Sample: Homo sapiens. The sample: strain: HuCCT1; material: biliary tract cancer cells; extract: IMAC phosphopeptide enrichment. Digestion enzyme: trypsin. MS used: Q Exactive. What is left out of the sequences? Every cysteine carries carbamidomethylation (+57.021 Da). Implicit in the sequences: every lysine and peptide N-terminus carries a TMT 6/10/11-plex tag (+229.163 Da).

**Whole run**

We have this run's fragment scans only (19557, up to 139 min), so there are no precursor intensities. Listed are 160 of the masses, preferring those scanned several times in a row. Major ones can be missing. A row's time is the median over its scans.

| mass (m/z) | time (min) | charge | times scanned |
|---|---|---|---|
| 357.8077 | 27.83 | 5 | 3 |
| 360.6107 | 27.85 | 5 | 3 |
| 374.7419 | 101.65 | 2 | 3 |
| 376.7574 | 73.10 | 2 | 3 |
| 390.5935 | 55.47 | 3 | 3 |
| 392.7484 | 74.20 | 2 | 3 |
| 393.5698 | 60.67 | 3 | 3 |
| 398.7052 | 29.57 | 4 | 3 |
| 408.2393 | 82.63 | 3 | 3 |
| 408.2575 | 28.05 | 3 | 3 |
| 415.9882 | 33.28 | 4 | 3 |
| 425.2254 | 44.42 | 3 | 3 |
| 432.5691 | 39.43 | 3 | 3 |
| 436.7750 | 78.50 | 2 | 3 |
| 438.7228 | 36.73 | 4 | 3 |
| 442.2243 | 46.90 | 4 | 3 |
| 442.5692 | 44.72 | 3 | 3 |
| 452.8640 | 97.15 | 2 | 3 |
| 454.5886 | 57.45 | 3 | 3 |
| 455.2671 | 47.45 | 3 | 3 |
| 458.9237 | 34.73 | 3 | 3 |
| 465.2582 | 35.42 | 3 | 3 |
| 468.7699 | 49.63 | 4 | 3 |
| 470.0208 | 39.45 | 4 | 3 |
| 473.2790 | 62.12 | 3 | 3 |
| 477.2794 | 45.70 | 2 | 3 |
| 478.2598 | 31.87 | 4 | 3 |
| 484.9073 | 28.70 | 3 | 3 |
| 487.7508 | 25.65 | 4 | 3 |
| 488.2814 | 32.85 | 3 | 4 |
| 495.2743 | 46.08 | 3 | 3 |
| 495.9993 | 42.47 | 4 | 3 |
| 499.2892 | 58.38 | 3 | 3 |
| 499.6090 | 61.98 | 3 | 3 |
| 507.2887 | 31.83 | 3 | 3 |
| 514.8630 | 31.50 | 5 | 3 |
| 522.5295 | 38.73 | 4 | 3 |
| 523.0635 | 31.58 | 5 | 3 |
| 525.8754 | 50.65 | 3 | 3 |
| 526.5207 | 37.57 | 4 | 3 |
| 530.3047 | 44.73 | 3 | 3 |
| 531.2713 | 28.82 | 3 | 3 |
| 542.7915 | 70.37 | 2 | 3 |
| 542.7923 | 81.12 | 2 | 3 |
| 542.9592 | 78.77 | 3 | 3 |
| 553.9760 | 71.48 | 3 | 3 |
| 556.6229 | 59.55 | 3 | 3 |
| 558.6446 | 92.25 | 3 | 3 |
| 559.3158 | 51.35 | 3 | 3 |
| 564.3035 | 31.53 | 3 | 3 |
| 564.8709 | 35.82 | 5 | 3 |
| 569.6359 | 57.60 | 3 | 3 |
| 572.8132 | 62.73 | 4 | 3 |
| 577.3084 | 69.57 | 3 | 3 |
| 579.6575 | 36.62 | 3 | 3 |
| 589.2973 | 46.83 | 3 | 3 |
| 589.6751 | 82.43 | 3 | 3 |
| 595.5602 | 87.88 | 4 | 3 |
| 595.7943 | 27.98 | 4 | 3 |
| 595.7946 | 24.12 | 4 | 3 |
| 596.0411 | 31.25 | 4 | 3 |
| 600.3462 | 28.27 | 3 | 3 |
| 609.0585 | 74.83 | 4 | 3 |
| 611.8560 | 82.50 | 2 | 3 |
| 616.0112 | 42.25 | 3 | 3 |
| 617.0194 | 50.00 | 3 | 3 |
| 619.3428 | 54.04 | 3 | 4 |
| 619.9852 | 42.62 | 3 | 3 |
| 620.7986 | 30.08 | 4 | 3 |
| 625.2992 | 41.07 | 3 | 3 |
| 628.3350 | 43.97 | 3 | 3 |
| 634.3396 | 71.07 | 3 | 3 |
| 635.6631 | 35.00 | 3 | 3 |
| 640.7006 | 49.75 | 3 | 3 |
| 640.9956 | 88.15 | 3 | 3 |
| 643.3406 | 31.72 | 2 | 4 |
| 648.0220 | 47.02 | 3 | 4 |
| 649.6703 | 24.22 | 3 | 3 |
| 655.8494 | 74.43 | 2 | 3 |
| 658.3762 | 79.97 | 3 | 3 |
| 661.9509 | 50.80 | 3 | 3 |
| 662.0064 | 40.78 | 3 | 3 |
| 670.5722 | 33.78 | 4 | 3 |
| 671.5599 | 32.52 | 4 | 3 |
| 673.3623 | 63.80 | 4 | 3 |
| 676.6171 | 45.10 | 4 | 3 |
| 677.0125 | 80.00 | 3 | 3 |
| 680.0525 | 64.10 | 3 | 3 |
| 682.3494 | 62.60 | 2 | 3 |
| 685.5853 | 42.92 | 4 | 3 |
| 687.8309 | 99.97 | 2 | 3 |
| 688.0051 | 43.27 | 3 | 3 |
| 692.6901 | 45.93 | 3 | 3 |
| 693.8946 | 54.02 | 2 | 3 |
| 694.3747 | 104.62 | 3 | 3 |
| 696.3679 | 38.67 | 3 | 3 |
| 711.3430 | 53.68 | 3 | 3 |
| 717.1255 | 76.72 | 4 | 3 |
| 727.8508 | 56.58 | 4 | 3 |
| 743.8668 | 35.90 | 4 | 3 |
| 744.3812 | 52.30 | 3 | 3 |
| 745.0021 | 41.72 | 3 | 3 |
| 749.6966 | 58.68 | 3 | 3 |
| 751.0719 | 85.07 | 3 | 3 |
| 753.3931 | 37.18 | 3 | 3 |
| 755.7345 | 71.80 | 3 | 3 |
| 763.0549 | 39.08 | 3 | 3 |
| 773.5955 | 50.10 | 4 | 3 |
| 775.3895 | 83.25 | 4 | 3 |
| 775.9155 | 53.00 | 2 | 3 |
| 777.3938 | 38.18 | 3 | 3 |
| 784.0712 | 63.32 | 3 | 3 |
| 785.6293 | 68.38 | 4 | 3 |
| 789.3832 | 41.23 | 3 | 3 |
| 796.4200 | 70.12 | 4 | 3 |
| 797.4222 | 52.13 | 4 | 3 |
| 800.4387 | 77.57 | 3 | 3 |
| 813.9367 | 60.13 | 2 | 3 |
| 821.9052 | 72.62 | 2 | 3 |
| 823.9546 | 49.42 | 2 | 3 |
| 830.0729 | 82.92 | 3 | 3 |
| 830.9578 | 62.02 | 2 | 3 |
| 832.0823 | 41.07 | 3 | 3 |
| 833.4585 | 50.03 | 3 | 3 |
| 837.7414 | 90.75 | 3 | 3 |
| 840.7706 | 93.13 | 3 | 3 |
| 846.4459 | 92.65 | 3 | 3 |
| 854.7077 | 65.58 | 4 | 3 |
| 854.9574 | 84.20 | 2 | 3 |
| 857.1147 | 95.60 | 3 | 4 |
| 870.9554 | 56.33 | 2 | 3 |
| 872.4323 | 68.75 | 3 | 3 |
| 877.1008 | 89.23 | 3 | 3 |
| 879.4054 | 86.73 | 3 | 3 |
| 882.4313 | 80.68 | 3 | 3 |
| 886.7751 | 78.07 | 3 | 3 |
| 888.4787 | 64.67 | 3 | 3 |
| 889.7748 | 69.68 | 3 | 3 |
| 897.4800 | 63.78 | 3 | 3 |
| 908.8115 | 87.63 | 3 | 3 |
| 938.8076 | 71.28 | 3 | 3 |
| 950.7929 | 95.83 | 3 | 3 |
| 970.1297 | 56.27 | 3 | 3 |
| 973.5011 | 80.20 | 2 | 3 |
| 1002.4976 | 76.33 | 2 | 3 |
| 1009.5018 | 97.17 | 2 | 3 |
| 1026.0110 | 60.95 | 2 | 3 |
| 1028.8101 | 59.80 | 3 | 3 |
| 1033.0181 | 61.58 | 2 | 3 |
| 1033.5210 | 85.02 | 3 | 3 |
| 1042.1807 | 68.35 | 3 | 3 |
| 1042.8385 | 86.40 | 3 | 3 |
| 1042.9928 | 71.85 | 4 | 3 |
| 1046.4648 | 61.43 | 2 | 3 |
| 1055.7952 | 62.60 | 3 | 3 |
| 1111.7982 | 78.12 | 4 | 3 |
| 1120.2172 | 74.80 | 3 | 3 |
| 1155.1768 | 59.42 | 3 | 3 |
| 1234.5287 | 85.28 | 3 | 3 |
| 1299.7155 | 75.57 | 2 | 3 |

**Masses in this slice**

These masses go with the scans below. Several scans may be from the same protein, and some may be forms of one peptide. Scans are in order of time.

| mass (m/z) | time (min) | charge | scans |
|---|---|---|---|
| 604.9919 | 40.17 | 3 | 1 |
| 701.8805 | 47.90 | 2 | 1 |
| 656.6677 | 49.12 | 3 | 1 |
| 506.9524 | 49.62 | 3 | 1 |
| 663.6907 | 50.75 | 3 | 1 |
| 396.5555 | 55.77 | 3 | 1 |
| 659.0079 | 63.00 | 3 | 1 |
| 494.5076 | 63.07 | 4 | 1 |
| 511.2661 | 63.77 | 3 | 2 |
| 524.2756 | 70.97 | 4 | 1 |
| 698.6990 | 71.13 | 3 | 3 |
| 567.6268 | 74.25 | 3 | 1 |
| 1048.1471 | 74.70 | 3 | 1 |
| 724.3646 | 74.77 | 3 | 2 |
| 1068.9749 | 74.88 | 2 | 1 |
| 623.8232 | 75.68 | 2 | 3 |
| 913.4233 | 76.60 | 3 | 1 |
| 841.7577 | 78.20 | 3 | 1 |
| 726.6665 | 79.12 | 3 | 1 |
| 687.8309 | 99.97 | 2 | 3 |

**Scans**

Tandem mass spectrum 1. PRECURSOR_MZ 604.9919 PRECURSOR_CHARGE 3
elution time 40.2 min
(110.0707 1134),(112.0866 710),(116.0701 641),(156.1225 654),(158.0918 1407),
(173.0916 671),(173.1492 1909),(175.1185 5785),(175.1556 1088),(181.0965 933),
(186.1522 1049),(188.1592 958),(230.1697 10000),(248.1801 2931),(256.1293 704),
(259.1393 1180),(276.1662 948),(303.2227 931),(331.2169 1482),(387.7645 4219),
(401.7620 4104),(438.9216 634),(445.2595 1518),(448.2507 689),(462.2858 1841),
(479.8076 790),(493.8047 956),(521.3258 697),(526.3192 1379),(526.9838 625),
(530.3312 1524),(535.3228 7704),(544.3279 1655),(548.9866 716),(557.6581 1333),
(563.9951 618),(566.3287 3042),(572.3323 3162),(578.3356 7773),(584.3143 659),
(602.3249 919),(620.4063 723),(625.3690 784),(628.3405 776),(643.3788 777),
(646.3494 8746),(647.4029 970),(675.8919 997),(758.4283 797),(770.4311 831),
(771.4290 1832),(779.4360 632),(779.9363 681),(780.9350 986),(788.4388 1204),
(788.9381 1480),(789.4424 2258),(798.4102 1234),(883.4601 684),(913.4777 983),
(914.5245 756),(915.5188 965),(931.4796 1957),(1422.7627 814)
Match: TNKPST(ph)PTTATR, 95%
Identified fragments: cleaved tag (230.1697); y6 (646.3494); b6-H3PO4 2+ (535.3228); y1 (175.1185); b3 2+ (401.7620); p-H3PO4 3+ (572.3323); b2 (445.2595); b1 (331.2169); y1-NH3 (158.0918); y2-NH3 (259.1393); y9-H3PO4 (913.4777); b5 2+ (493.8047); y2 (276.1662); a1 (303.2227); y6-H2O (628.3405); R-NH3 immonium (112.0866); y4 (448.2507); b6 2+ (584.3143)

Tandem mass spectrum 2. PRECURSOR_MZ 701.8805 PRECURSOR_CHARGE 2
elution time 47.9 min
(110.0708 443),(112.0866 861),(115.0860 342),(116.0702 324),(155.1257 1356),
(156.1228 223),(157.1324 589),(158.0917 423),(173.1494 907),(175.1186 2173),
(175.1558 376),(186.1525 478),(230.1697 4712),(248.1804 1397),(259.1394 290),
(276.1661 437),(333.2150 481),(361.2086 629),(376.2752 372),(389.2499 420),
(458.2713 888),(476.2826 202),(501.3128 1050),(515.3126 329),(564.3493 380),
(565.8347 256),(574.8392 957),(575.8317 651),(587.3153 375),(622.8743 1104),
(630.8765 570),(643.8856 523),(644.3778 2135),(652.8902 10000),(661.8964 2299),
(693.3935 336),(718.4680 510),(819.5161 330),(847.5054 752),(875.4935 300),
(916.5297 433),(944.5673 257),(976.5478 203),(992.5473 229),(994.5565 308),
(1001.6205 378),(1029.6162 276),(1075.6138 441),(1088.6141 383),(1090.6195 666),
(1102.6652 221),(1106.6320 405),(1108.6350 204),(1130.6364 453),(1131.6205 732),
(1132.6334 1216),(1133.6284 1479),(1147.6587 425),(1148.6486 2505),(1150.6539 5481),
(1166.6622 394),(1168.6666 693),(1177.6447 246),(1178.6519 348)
Match: MKES(ph)ITR, 99%
Identified fragments: p-H3PO4 2+ (652.8902); cleaved tag (230.1697); y1 (175.1186); y4-H3PO4 (458.2713); R-NH3 immonium (112.0866); b3 (847.5054); b1 (361.2086); b2 (718.4680); a1 (333.2150); y2 (276.1661); b4-H3PO4 (916.5297); y1-NH3 (158.0917); y3 (389.2499); y5-H3PO4 (587.3153); a3 (819.5161); b5-H3PO4 2+ (515.3126); y2-NH3 (259.1394); b5-H3PO4 (1029.6162); y6-H3PO4 (944.5673); b6-H3PO4 2+ (565.8347)

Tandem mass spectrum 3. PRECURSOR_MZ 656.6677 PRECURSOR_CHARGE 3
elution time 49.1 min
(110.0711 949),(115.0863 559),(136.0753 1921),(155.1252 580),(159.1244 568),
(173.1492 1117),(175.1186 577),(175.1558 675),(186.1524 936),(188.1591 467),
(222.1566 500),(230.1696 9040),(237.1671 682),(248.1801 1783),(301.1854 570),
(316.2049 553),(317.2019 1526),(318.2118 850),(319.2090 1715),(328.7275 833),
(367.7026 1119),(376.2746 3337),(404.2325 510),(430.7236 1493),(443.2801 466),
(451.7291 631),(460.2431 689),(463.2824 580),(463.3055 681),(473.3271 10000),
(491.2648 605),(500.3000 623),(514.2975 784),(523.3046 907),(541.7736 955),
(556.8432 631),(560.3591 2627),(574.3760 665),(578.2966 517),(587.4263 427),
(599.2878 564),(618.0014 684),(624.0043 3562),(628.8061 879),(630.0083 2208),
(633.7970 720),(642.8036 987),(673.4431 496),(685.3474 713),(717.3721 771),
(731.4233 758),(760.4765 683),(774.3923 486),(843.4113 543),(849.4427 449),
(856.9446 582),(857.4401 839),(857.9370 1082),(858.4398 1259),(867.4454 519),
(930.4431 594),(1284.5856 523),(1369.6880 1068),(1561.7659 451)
Match: SSSSRGS(ph)SYSSIPK, 95%
Identified fragments: y2 (473.3271); cleaved tag (230.1696); p-H3PO4 3+ (624.0043); y1 (376.2746); Y immonium (136.0753); b1 (317.2019); b7-H3PO4 2+ (430.7236); b5 2+ (367.7026); b11-H3PO4 2+ (642.8036); b5-NH3 (717.3721); y5 (760.4765); y2 2+ (237.1671); b3 (491.2648); b10-H3PO4 2+ (599.2878); b4 (578.2966); b2 (404.2325); y4 (673.4431); b6-NH3 (774.3923)

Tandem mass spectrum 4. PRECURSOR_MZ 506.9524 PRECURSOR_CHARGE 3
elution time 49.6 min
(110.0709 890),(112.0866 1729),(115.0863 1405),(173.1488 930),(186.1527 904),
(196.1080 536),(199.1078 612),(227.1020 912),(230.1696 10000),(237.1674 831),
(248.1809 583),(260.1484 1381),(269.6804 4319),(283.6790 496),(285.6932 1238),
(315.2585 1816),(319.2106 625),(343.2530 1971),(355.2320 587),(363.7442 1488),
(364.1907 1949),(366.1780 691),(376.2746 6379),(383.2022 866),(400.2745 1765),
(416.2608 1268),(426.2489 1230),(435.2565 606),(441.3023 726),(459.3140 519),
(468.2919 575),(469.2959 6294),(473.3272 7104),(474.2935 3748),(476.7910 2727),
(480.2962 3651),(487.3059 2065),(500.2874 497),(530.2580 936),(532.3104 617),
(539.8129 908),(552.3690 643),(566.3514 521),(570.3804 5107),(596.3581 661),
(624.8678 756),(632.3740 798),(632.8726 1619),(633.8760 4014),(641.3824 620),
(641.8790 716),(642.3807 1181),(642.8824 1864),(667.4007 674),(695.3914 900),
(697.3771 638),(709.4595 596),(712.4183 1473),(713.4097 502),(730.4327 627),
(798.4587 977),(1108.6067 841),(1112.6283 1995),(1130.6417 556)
Match: LGS(ph)PERPPK, 99%
Identified fragments: cleaved tag (230.1696); y2 (473.3272); y1 (376.2746); b3-H3PO4 (469.2959); y3 (570.3804); p-H3PO4 3+ (474.2935); y6 2+ (476.7910); b1 (343.2530); a1 (315.2585); b2 (400.2745); R-NH3 immonium (112.0866); y4 2+ (363.7442); y3 2+ (285.6932); b6-H3PO4 2+ (426.2489); int PE (227.1020); y8-H3PO4 2+ (539.8129); b5-H3PO4 (695.3914); int PER (383.2022); y2 2+ (237.1674); y3-H2O (552.3690); int PE-CO (199.1078); y4-NH3 (709.4595); y4-NH3 2+ (355.2320); b4-H3PO4 (566.3514)

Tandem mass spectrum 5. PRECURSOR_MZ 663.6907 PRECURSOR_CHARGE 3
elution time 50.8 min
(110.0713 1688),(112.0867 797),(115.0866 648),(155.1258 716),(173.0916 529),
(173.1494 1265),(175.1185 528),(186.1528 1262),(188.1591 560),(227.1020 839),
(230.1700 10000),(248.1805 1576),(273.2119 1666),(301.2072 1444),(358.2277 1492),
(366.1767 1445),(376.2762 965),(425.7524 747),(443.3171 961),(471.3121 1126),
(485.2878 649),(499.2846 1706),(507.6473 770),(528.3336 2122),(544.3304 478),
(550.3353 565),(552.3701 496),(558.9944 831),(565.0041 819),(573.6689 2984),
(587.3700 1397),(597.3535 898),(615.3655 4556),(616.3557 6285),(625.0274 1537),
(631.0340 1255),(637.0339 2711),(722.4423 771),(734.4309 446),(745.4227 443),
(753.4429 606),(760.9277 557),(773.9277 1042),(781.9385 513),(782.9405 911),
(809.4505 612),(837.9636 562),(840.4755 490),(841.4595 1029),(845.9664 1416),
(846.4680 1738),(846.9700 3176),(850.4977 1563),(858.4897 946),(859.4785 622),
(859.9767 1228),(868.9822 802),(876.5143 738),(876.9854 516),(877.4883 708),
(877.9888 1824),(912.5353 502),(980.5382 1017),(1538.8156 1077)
Match: AGLGSPERPPKTS(ph)PG, 85%; else AGLGSPERPPKT(ph)SPG, 15%
Localization is not certain.
Identified fragments for the first candidate: cleaved tag (230.1700); b5 (615.3655); b4 (528.3336); b8 2+ (499.2846); a1 (273.2119); b2 (358.2277); b1 (301.2072); a5 (587.3700); p-H3PO4 3+ (631.0340); b3 (471.3121); b7 (841.4595); b8-NH3 (980.5382); a3 (443.3171); b5-H2O (597.3535); R-NH3 immonium (112.0867); y2 (173.0916); int PPK (552.3701)

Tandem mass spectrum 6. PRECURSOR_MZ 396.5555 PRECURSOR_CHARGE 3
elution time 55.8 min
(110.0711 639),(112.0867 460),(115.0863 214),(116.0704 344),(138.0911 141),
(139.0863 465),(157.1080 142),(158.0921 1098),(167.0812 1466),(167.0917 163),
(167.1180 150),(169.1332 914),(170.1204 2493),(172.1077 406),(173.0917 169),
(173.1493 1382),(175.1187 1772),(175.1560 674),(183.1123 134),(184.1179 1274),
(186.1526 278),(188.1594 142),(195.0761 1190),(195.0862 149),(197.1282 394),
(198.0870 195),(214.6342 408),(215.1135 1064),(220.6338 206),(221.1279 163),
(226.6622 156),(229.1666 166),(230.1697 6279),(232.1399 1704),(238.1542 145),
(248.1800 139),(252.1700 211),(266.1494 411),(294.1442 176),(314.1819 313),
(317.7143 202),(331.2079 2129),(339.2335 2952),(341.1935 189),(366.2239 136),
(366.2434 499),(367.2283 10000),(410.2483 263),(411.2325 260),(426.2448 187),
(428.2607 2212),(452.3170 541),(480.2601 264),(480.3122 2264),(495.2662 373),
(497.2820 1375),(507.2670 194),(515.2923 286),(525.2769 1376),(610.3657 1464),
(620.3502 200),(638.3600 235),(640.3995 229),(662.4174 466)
Match: HLLS(ph)PVGR, 99%
Identified fragments: b1 (367.2283); cleaved tag (230.1697); a1 (339.2335); b2 (480.3122); y4 (428.2607); y3 (331.2079); y1 (175.1187); y2 (232.1399); y6-H3PO4 (610.3657); y5-H3PO4 (497.2820); b1 2+ (184.1179); y1-NH3 (158.0921); y2-NH3 (215.1135); int PV-CO (169.1332); H immonium (110.0711); a2 (452.3170); b4-H3PO4 (662.4174); R-NH3 immonium (112.0867); y4 2+ (214.6342); int PV (197.1282); y3-NH3 (314.1819); y4-H2O (410.2483); y4-NH3 (411.2325); b7 2+ (507.2670); y1-H2O (157.1080)

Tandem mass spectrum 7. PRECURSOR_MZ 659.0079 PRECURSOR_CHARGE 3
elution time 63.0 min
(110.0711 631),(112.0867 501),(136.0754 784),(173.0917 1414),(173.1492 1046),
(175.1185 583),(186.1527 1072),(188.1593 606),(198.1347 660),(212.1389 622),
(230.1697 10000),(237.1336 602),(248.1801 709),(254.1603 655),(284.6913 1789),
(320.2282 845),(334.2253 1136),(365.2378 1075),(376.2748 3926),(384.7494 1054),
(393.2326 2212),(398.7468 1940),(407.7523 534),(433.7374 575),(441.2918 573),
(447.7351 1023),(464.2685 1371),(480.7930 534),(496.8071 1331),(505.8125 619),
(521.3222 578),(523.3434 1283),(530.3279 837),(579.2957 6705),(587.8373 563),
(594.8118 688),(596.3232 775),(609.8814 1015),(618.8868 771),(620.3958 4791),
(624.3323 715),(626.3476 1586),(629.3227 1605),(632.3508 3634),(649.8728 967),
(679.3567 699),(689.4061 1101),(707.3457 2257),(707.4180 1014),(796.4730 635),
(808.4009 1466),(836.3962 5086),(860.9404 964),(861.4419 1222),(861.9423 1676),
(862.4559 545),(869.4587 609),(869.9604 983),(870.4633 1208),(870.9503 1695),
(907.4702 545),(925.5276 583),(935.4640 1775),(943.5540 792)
Match: YADQEVPRS(ph)PFK, 99%
Identified fragments: cleaved tag (230.1697); b3 (579.2957); b5 (836.3962); y3 (620.3958); y1 (376.2748); b1 (393.2326); b6 (935.4640); b9-H3PO4 2+ (629.3227); p-H3PO4 3+ (626.3476); a5 (808.4009); b2 (464.2685); y2 (523.3434); a1 (365.2378); y9-H3PO4 2+ (649.8728); Y immonium (136.0754); b8 2+ (594.8118); int PR (254.1603); y7-H3PO4 2+ (521.3222); a6 (907.4702); R-NH3 immonium (112.0867)

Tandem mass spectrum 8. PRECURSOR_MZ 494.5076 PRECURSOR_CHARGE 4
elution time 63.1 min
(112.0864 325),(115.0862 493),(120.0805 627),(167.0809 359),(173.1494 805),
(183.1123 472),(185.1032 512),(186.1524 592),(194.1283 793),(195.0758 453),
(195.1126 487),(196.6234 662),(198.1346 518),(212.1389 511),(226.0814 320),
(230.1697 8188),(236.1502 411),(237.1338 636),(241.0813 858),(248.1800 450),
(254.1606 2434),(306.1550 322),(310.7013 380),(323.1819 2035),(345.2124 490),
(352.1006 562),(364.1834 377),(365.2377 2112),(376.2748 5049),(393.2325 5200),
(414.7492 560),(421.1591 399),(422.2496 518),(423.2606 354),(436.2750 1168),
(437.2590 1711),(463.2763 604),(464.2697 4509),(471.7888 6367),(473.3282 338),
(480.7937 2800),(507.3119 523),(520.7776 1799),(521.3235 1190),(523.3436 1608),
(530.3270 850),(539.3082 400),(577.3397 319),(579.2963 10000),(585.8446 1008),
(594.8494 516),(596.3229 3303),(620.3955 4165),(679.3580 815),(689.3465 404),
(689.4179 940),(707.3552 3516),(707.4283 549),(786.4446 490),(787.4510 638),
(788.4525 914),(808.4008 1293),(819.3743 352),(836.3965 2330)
The same neutral mass as scan 7, in a different charge state and at about the same time. Recurring here: that scan's b1, b2, b3, b5, y1, y2 and y3.
Match: YADQEVPRS(ph)PFK, 99%
Identified fragments: b3 (579.2963); cleaved tag (230.1697); y6-H3PO4 2+ (471.7888); b1 (393.2325); y1 (376.2748); b2 (464.2697); y3 (620.3955); b4 (707.3552); int PR (254.1606); b5 (836.3965); a1 (365.2377); y6 2+ (520.7776); y2 (523.3436); a5 (808.4008); y7-H3PO4 2+ (521.3235); a2 (436.2750); y8-H3PO4 2+ (585.8446); y4-H3PO4 (689.4179); a4 (679.3580); F immonium (120.0805); y4-H3PO4 2+ (345.2124); b4-H2O (689.3465); int PRS(ph) (421.1591); y3 2+ (310.7013); y5-H3PO4 2+ (423.2606); b5-NH3 (819.3743); R-NH3 immonium (112.0864)

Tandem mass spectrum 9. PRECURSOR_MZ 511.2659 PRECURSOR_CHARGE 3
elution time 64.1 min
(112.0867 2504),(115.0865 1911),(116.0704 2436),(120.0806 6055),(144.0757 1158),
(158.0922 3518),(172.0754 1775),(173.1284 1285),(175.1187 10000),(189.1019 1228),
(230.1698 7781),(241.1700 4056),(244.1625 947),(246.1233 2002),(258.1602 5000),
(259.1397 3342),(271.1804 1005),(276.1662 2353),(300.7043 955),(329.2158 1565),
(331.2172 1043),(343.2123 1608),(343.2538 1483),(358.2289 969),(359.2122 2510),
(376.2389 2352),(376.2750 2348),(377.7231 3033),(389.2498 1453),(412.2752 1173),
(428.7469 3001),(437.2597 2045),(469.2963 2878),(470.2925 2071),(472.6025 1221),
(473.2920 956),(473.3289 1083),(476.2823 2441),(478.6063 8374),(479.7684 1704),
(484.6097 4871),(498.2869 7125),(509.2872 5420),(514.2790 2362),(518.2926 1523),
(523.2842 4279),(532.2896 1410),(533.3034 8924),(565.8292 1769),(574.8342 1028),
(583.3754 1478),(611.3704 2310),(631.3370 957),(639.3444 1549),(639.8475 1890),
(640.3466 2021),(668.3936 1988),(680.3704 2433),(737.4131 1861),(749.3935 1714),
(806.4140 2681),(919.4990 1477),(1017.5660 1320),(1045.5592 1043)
Match: ERLGS(ph)FGSITR, 99%
Identified fragments: y1 (175.1187); y5 (533.3034); p-H3PO4 3+ (478.6063); cleaved tag (230.1698); b2-NH3 (498.2869); F immonium (120.0806); b2 2+ (258.1602); b8-H3PO4 2+ (523.2842); y1-NH3 (158.0922); y2-NH3 (259.1397); b5-H3PO4 2+ (377.7231); y8-H3PO4 (806.4140); b1 (359.2122); R-NH3 immonium (112.0867); y4 (476.2823); y6 (680.3704); y2 (276.1662); b3-NH3 (611.3704); b4-NH3 (668.3936); y7-H3PO4 (749.3935); b7-H3PO4 2+ (479.7684); b4 2+ (343.2123); y9-H3PO4 (919.4990); y3 (389.2498); b8-H3PO4 (1045.5592); a1 (331.2172)

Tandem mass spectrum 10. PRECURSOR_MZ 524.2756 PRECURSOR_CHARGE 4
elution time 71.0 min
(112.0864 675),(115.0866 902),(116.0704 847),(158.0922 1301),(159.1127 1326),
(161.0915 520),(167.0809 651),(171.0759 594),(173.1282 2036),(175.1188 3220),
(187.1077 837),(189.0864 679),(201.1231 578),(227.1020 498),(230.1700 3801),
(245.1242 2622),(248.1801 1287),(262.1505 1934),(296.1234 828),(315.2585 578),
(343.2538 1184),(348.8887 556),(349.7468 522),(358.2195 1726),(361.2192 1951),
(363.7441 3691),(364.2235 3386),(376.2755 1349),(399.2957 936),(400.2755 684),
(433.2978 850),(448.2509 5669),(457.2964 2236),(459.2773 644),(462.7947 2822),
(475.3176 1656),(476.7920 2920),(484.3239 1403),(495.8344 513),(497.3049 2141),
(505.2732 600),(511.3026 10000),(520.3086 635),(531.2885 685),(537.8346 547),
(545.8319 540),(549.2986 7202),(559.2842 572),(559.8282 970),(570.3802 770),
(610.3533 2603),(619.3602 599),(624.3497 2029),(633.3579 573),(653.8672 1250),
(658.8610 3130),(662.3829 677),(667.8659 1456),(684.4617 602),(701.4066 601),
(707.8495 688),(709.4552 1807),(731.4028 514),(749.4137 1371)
Match: LGGLRPES(ph)PESLTSVSR, 99%
Identified fragments: b8-H3PO4 2+ (511.3026); y5 (549.2986); y4 (448.2509); cleaved tag (230.1700); b5 2+ (363.7441); y1 (175.1188); b7 2+ (476.7920); y2-NH3 (245.1242); b3 (457.2964); int SL-CO (173.1282); b10-H3PO4 2+ (624.3497); y3 (361.2192); y2 (262.1505); b5-NH3 (709.4552); b11-H3PO4 2+ (667.8659); y7 (749.4137); int SV-CO (159.1127); y1-NH3 (158.0922); b1 (343.2538); b9-H3PO4 2+ (559.8282); int SV (187.1077); b4 (570.3802); b11-H2O 2+ (707.8495); y5-H2O (531.2885); b2 (400.2755); int TS (189.0864); y6 (662.3829); R-NH3 immonium (112.0864); int TS-H2O (171.0759); a1 (315.2585); int SL (201.1231); int TS-CO (161.0915); y7-H2O (731.4028); int PE (227.1020)

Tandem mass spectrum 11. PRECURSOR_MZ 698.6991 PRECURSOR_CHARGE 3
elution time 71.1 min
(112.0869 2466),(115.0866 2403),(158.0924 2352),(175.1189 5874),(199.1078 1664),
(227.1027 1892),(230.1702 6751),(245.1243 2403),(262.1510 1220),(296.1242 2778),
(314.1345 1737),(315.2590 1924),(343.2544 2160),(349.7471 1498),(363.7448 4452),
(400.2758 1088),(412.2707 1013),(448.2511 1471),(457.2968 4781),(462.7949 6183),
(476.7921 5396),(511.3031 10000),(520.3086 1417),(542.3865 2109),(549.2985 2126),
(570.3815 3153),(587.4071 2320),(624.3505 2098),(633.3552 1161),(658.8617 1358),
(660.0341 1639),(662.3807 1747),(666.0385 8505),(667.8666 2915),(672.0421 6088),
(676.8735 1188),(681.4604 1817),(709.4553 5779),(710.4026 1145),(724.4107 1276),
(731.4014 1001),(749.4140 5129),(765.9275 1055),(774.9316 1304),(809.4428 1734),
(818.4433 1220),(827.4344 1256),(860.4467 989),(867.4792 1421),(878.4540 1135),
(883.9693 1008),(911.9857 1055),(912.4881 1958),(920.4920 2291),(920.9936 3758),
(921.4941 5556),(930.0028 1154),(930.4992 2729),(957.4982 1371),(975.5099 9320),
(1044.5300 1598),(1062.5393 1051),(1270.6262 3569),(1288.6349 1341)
Same neutral mass as scan 10, at another charge and at about the same time. Shared peaks include scan 10's b5 2+, b7 2+, y1, y2, y4, y5, y6 and y7.
Match: LGGLRPES(ph)PESLTSVSR, 99%
Identified fragments: b8-H3PO4 2+ (511.3031); y9 (975.5099); p-H3PO4 3+ (666.0385); cleaved tag (230.1702); y1 (175.1189); b5-NH3 (709.4553); b7 2+ (476.7921); y7 (749.4140); b3 (457.2968); b5 2+ (363.7448); y12-H3PO4 (1270.6262); b4 (570.3815); b11-H3PO4 2+ (667.8666); int PES-H2O (296.1242); R-NH3 immonium (112.0869); y2-NH3 (245.1243); y1-NH3 (158.0924); b1 (343.2544); y5 (549.2985); a4 (542.3865); b10-H3PO4 2+ (624.3505); a1 (315.2590); int PE (227.1027); y6 (662.3807); int PES (314.1345); int PE-CO (199.1078); y10-H3PO4 (1044.5300); y4 (448.2511); y9-H2O (957.4982); b13-H3PO4 2+ (774.9316); b12-H3PO4 2+ (724.4107); y16-H3PO4 2+ (827.4344); y2 (262.1510); b14-H3PO4 2+ (818.4433); y8 (878.4540); b2 (400.2758); b6 2+ (412.2707); y7-H2O (731.4014); y8-H2O (860.4467)

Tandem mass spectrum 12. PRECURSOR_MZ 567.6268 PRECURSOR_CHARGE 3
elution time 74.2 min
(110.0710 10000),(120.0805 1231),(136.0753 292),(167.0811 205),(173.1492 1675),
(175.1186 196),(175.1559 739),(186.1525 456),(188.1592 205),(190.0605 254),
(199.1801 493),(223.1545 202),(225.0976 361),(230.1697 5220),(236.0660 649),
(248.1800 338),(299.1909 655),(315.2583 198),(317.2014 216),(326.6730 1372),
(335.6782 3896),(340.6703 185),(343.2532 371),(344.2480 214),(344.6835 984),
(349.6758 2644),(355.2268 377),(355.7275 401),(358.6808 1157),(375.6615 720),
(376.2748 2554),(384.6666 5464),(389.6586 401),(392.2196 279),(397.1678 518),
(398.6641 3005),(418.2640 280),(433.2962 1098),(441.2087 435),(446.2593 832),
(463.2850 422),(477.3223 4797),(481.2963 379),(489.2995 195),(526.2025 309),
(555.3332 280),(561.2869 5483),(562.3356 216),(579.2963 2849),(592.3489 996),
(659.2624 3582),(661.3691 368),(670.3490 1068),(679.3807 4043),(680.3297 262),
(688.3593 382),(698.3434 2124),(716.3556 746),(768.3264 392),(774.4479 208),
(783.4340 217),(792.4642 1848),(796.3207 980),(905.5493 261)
Match: S(ph)FDHLISDTK, 99%
Identified fragments: H immonium (110.0710); b3-H3PO4 (561.2869); cleaved tag (230.1697); y2 (477.3223); y4 (679.3807); b3 (659.2624); b4 2+ (398.6641); b4-H3PO4 2+ (349.6758); y1 (376.2748); b4-H3PO4 (698.3434); y5 (792.4642); F immonium (120.0805); y3 (592.3489); b4 (796.3207); b2-H3PO4 (446.2593); b1 (397.1678); b4-H2O 2+ (389.6586); a4 (768.3264); y4-H2O (661.3691); y6 (905.5493); y5-H2O (774.4479)

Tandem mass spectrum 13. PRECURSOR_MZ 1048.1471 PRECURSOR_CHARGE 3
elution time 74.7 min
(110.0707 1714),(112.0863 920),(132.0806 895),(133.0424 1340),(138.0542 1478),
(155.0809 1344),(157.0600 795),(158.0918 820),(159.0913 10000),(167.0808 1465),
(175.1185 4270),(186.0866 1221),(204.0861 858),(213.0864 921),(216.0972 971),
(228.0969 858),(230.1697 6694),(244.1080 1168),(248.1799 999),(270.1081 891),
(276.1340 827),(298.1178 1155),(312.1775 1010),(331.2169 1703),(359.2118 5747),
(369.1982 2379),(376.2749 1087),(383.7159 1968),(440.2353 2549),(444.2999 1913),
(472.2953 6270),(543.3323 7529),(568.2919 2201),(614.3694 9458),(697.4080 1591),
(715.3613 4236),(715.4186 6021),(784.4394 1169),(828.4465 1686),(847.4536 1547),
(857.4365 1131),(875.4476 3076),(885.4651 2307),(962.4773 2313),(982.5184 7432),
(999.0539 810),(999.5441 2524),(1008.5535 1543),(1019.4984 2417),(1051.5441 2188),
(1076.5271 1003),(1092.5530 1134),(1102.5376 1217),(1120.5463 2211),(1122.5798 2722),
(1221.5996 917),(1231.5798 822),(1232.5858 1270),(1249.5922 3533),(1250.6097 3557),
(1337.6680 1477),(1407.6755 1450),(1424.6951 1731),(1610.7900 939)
Match: EIAATCSGTEWGQSSGAAS(ph)PGLFQAGHR, 99%
Identified fragments: W immonium (159.0913); b4 (614.3694); b3 (543.3323); y9 (982.5184); cleaved tag (230.1697); b2 (472.2953); b5 (715.4186); b1 (359.2118); y1 (175.1185); y6 (715.3613); b10 (1249.5922); b6 (875.4476); y11-H3PO4 (1122.5798); y4 (440.2353); b8 (1019.4984); y3 (369.1982); b7 (962.4773); y8 (885.4651); b9 (1120.5463); y5 (568.2919); y10-H3PO4 (1051.5441); a2 (444.2999); y15-H3PO4 (1424.6951); H immonium (110.0707); a1 (331.2169); y7 (828.4465); b5-H2O (697.4080); a6 (847.4536); y14-H3PO4 (1337.6680); int PG (155.0809); C(cam) immonium (133.0424); int GQ (186.0866); b9-H2O (1102.5376); int WG (244.1080); a9 (1092.5530); b6-H2O (857.4365); y2 (312.1775); int QS (216.0972); R-NH3 immonium (112.0863); a10 (1221.5996); y5-NH3 2+ (276.1340); b10-H2O (1231.5798); y1-NH3 (158.0918)

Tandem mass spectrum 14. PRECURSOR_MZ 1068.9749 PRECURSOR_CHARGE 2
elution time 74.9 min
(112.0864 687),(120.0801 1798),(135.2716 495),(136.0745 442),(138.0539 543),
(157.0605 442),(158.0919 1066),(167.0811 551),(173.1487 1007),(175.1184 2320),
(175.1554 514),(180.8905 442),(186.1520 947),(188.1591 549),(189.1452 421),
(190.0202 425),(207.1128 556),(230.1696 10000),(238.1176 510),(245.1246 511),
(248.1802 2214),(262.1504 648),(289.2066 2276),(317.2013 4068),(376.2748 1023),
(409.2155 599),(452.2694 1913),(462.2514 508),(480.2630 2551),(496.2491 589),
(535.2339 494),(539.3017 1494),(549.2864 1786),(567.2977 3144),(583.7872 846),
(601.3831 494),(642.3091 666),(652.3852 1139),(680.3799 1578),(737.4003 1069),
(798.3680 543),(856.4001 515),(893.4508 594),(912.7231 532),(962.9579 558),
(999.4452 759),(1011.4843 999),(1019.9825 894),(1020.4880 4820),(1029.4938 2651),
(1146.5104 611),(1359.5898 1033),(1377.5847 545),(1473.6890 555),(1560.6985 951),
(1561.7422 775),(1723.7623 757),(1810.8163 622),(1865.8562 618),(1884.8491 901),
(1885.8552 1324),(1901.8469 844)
Match: none found

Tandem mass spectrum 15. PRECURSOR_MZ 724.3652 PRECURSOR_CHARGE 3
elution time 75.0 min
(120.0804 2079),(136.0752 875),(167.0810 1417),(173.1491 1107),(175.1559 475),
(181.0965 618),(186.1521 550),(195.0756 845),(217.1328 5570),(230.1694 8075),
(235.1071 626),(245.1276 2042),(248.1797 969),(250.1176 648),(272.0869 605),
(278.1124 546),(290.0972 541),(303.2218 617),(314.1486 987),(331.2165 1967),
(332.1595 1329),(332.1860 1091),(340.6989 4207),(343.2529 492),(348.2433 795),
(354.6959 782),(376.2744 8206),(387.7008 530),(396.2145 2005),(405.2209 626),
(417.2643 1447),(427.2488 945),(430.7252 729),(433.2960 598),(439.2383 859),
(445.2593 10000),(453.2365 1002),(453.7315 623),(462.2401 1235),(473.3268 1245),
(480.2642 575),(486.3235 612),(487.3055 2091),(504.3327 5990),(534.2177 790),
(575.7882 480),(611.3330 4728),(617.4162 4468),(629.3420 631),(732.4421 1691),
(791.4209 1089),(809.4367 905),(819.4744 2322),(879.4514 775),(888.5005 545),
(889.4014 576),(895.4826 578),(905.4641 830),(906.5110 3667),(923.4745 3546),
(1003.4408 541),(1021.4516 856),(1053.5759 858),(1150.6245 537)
Match: TNPS(ph)PTNPFSSDLQK, 95%
Identified fragments: b2 (445.2593); y1 (376.2744); cleaved tag (230.1694); y2 (504.3327); int PF-CO (217.1328); b4-H3PO4 (611.3330); y3 (617.4162); y6 (906.5110); b7-H3PO4 (923.4745); y5 (819.4744); y2-NH3 (487.3055); F immonium (120.0804); int PF (245.1276); b1 (331.2165); y4 (732.4421); a2 (417.2643); int PFS (332.1595); int PFS-H2O (314.1486); b2-H2O (427.2488); b6-H3PO4 (809.4367); y7 (1053.5759); b7 (1021.4516); int PFSSD (534.2177); int FS (235.1071); a1 (303.2218); y2-H2O (486.3235); int SSD-H2O (272.0869); b6-H2O (889.4014); y6-H2O (888.5005); b7-H2O (1003.4408); int SSD (290.0972); y8 (1150.6245)

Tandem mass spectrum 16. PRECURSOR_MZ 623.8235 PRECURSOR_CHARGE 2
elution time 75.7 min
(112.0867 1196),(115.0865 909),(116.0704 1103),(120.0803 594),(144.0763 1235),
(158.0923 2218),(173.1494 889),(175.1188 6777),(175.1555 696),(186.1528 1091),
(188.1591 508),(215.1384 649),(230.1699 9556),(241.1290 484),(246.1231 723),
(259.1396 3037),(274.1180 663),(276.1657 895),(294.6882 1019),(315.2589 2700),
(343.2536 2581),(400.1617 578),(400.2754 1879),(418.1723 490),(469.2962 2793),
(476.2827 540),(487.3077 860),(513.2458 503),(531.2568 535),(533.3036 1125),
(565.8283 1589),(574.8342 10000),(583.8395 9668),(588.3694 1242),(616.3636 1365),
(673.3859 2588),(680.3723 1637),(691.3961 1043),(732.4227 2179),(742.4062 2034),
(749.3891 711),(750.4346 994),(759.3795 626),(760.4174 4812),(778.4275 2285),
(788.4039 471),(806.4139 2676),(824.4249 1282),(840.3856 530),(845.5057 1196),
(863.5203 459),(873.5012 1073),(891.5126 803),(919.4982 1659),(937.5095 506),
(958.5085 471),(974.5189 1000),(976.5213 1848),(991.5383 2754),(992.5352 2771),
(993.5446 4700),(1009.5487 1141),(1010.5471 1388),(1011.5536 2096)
Against scan 9, the neutral mass is about 285.14 Da lighter. Recurring here: scan 9's y1, y2, y4, y5 and y6.
Match: LGS(ph)FGSITR, 99%
Identified fragments: p-H3PO4 2+ (574.8342); cleaved tag (230.1699); y1 (175.1188); b6-H3PO4 (760.4174); y2-NH3 (259.1396); b3-H3PO4 (469.2962); a1 (315.2589); y8-H3PO4 (806.4139); b5-H3PO4 (673.3859); b1 (343.2536); y1-NH3 (158.0923); b2 (400.2754); y6 (680.3723); b4-H3PO4 (616.3636); R-NH3 immonium (112.0867); y5 (533.3036); b7-H3PO4 (873.5012); y2 (276.1657); y7-H3PO4 (749.3891); int IT (215.1384); F immonium (120.0803); y4 (476.2827); b6-H2O (840.3856)

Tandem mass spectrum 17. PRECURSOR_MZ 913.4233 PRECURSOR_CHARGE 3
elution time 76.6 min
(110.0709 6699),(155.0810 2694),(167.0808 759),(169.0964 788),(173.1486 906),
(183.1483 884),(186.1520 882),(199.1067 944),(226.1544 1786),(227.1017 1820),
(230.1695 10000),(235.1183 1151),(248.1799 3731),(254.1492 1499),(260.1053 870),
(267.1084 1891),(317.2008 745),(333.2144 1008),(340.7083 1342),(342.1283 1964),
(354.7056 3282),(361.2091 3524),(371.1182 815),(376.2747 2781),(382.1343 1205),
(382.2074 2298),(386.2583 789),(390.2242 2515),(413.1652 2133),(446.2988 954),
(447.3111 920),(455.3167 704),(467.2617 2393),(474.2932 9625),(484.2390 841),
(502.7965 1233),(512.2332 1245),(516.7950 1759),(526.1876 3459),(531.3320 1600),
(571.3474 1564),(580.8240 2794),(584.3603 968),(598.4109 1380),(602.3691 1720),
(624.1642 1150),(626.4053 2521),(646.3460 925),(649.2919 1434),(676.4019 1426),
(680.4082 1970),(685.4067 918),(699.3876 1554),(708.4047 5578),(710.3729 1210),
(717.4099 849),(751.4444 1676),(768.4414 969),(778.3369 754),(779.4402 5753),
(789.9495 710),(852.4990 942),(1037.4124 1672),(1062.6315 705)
Match: MLPHAPGVQMQAIPEDAVHEDS(ph)G, 99%
Identified fragments: cleaved tag (230.1695); b2 (474.2932); H immonium (110.0709); b5 (779.4402); b4 (708.4047); b1 (361.2091); y5-H3PO4 (526.1876); b4 2+ (354.7056); b9 2+ (580.8240); int PG (155.0810); b5 2+ (390.2242); b7 2+ (467.2617); int PGVQ (382.2074); int PEDA (413.1652); a4 (680.4082); int PED (342.1283); int HE (267.1084); int PE (227.1017); b8 2+ (516.7950); a5 (751.4444); y10-H3PO4 (1037.4124); b3 (571.3474); int PGV (254.1492); int PEDAVH (649.2919); int PEDAV (512.2332); b11 2+ (710.3729); int HED (382.1343); int PH (235.1183); y5 (624.1642); a1 (333.2144); a2 (446.2988); int PE-CO (199.1067); b10 2+ (646.3460); int QM (260.1053); int AP (169.0964)

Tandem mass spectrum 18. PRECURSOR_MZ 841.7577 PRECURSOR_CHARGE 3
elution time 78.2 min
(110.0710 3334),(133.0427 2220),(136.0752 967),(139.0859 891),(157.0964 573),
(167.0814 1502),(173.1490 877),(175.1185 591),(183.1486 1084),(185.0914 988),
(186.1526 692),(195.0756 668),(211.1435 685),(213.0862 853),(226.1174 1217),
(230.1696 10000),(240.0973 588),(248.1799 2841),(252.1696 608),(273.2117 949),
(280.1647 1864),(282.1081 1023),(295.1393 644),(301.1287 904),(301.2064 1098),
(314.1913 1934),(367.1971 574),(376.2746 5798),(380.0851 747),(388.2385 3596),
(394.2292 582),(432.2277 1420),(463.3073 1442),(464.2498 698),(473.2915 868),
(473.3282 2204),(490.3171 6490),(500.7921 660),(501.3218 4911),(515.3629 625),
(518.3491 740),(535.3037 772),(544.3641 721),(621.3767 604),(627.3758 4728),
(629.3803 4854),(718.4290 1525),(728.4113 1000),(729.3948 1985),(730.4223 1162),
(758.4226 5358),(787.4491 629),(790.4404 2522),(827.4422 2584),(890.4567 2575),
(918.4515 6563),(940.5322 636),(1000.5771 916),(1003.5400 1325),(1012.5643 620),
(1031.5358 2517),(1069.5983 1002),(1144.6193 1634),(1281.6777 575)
Match: ASIQECILPDS(ph)PLYHNK, 90%
Identified fragments: cleaved tag (230.1696); b6 (918.4515); y2 (490.3171); y1 (376.2746); b5 (758.4226); b3 (501.3218); b4 (629.3803); y3 (627.3758); b2 (388.2385); H immonium (110.0710); a6 (890.4567); y4 (790.4404); b7 (1031.5358); C(cam) immonium (133.0427); a3 (473.3282); y3 2+ (314.1913); b8 (1144.6193); a7 (1003.5400); a5 (730.4223); b1 (301.2064); int LP-CO (183.1486); y7-H3PO4 (1069.5983); int PD-CO (185.0914); Y immonium (136.0752); a1 (273.2117); y6 (1000.5771); int YH (301.1287); y2-NH3 (473.2915); int PD (213.0862); y7-H3PO4 2+ (535.3037); int PDS(ph) (380.0851); int LP (211.1435); y6 2+ (500.7921); y9-H3PO4 (1281.6777)

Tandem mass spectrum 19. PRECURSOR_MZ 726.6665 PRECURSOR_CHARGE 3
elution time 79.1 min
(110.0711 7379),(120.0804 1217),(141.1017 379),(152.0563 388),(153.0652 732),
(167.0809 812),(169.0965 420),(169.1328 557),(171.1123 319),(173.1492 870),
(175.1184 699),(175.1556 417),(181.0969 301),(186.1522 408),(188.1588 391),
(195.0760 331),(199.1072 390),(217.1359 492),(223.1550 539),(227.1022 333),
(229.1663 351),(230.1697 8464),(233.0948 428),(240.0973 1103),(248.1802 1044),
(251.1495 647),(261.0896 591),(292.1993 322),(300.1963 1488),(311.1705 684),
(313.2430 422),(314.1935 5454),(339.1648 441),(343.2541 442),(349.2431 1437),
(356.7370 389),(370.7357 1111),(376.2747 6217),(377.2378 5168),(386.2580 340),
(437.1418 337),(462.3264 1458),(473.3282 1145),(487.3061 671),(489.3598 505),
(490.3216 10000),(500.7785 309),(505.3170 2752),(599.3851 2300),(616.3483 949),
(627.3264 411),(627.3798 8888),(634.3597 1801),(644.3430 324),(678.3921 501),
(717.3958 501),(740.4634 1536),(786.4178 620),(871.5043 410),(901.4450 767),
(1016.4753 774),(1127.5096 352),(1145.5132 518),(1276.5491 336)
Match: FLHIMEDDS(ph)M(ox)EEK, 98%
Identified fragments: b2 (490.3216); b3 (627.3798); cleaved tag (230.1697); H immonium (110.0711); y1 (376.2747); b3 2+ (314.1935); b1 (377.2378); y2 (505.3170); a3 (599.3851); y3 (634.3597); b4 (740.4634); a2 (462.3264); a1 (349.2431); F immonium (120.0804); b4 2+ (370.7357); y3-H2O (616.3483); y2-H2O (487.3061); int LH (251.1495); int ME (261.0896); int LH-CO (223.1550); y4-CH4SO (717.3958); int ME-CO (233.0948); b5 (871.5043); b6 2+ (500.7785)

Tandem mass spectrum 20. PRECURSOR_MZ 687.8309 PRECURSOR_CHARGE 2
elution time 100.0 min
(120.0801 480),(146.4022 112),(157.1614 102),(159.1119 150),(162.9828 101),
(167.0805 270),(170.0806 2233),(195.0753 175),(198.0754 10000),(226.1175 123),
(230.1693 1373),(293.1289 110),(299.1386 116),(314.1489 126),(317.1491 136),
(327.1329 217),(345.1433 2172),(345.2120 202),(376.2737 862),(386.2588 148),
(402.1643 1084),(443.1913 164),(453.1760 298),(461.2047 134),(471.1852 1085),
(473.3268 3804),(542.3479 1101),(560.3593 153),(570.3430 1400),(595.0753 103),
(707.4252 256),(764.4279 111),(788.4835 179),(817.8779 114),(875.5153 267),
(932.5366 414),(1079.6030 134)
Match: unassigned

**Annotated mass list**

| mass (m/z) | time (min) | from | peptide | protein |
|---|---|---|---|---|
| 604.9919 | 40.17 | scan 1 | TNKPST(ph)PTTATR | SPAST |
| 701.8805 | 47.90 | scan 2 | MKES(ph)ITR | FLNC |
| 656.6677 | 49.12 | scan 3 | SSSSRGS(ph)SYSSIPK | FLNC |
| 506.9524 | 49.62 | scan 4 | LGS(ph)PERPPK | CCDC86 |
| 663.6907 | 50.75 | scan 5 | AGLGSPERPPKTS(ph)PG (site uncertain) | CCDC86 |
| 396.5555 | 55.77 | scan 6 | HLLS(ph)PVGR | SMPD4 |
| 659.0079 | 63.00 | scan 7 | YADQEVPRS(ph)PFK | FLNC |
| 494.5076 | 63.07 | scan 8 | YADQEVPRS(ph)PFK | FLNC |
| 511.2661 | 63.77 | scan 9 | ERLGS(ph)FGSITR | FLNC |
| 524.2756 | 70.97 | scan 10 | LGGLRPES(ph)PESLTSVSR | CCDC86 |
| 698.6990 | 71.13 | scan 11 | LGGLRPES(ph)PESLTSVSR | CCDC86 |
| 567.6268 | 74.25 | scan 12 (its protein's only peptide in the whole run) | S(ph)FDHLISDTK | NF1 (rests on one peptide) |
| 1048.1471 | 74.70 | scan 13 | EIAATCSGTEWGQSSGAAS(ph)PGLFQAGHR | NUMB |
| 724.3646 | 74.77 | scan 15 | TNPS(ph)PTNPFSSDLQK | NUMB |
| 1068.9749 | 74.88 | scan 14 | unknown | - |
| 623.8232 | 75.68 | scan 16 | LGS(ph)FGSITR | FLNC |
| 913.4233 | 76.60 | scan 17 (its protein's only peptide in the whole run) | MLPHAPGVQMQAIPEDAVHEDS(ph)G | HDAC2 (rests on one peptide) |
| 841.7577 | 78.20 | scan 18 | ASIQECILPDS(ph)PLYHNK | SMPD4 |
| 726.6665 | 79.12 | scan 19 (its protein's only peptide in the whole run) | FLHIMEDDS(ph)M(ox)EEK | KDM5A (rests on one peptide) |
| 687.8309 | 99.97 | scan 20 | unknown | - |

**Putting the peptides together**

- Scans 2, 3, 7, 8, 9 and 16: 5 peptides of Filamin-C (FLNC, Q14315). These scans cover residues 1519-1530, 2134-2140, 2229-2239 and 2617-2630 of its 2725 residues.
- Scans 4, 5, 10 and 11: 3 peptides of Coiled-coil domain-containing protein 86 (CCDC86, Q9H6F5). These scans cover residues 11-27 and 54-68 of its 360 residues.
- Scans 6 and 18: 2 peptides of Sphingomyelin phosphodiesterase 4 (SMPD4, Q9NXE4). These scans cover residues 159-175 and 789-796 of its 866 residues.
- Scans 13 and 15: 2 peptides of Protein numb homolog (NUMB, P49757). These scans cover residues 407-434 and 631-645 of its 651 residues.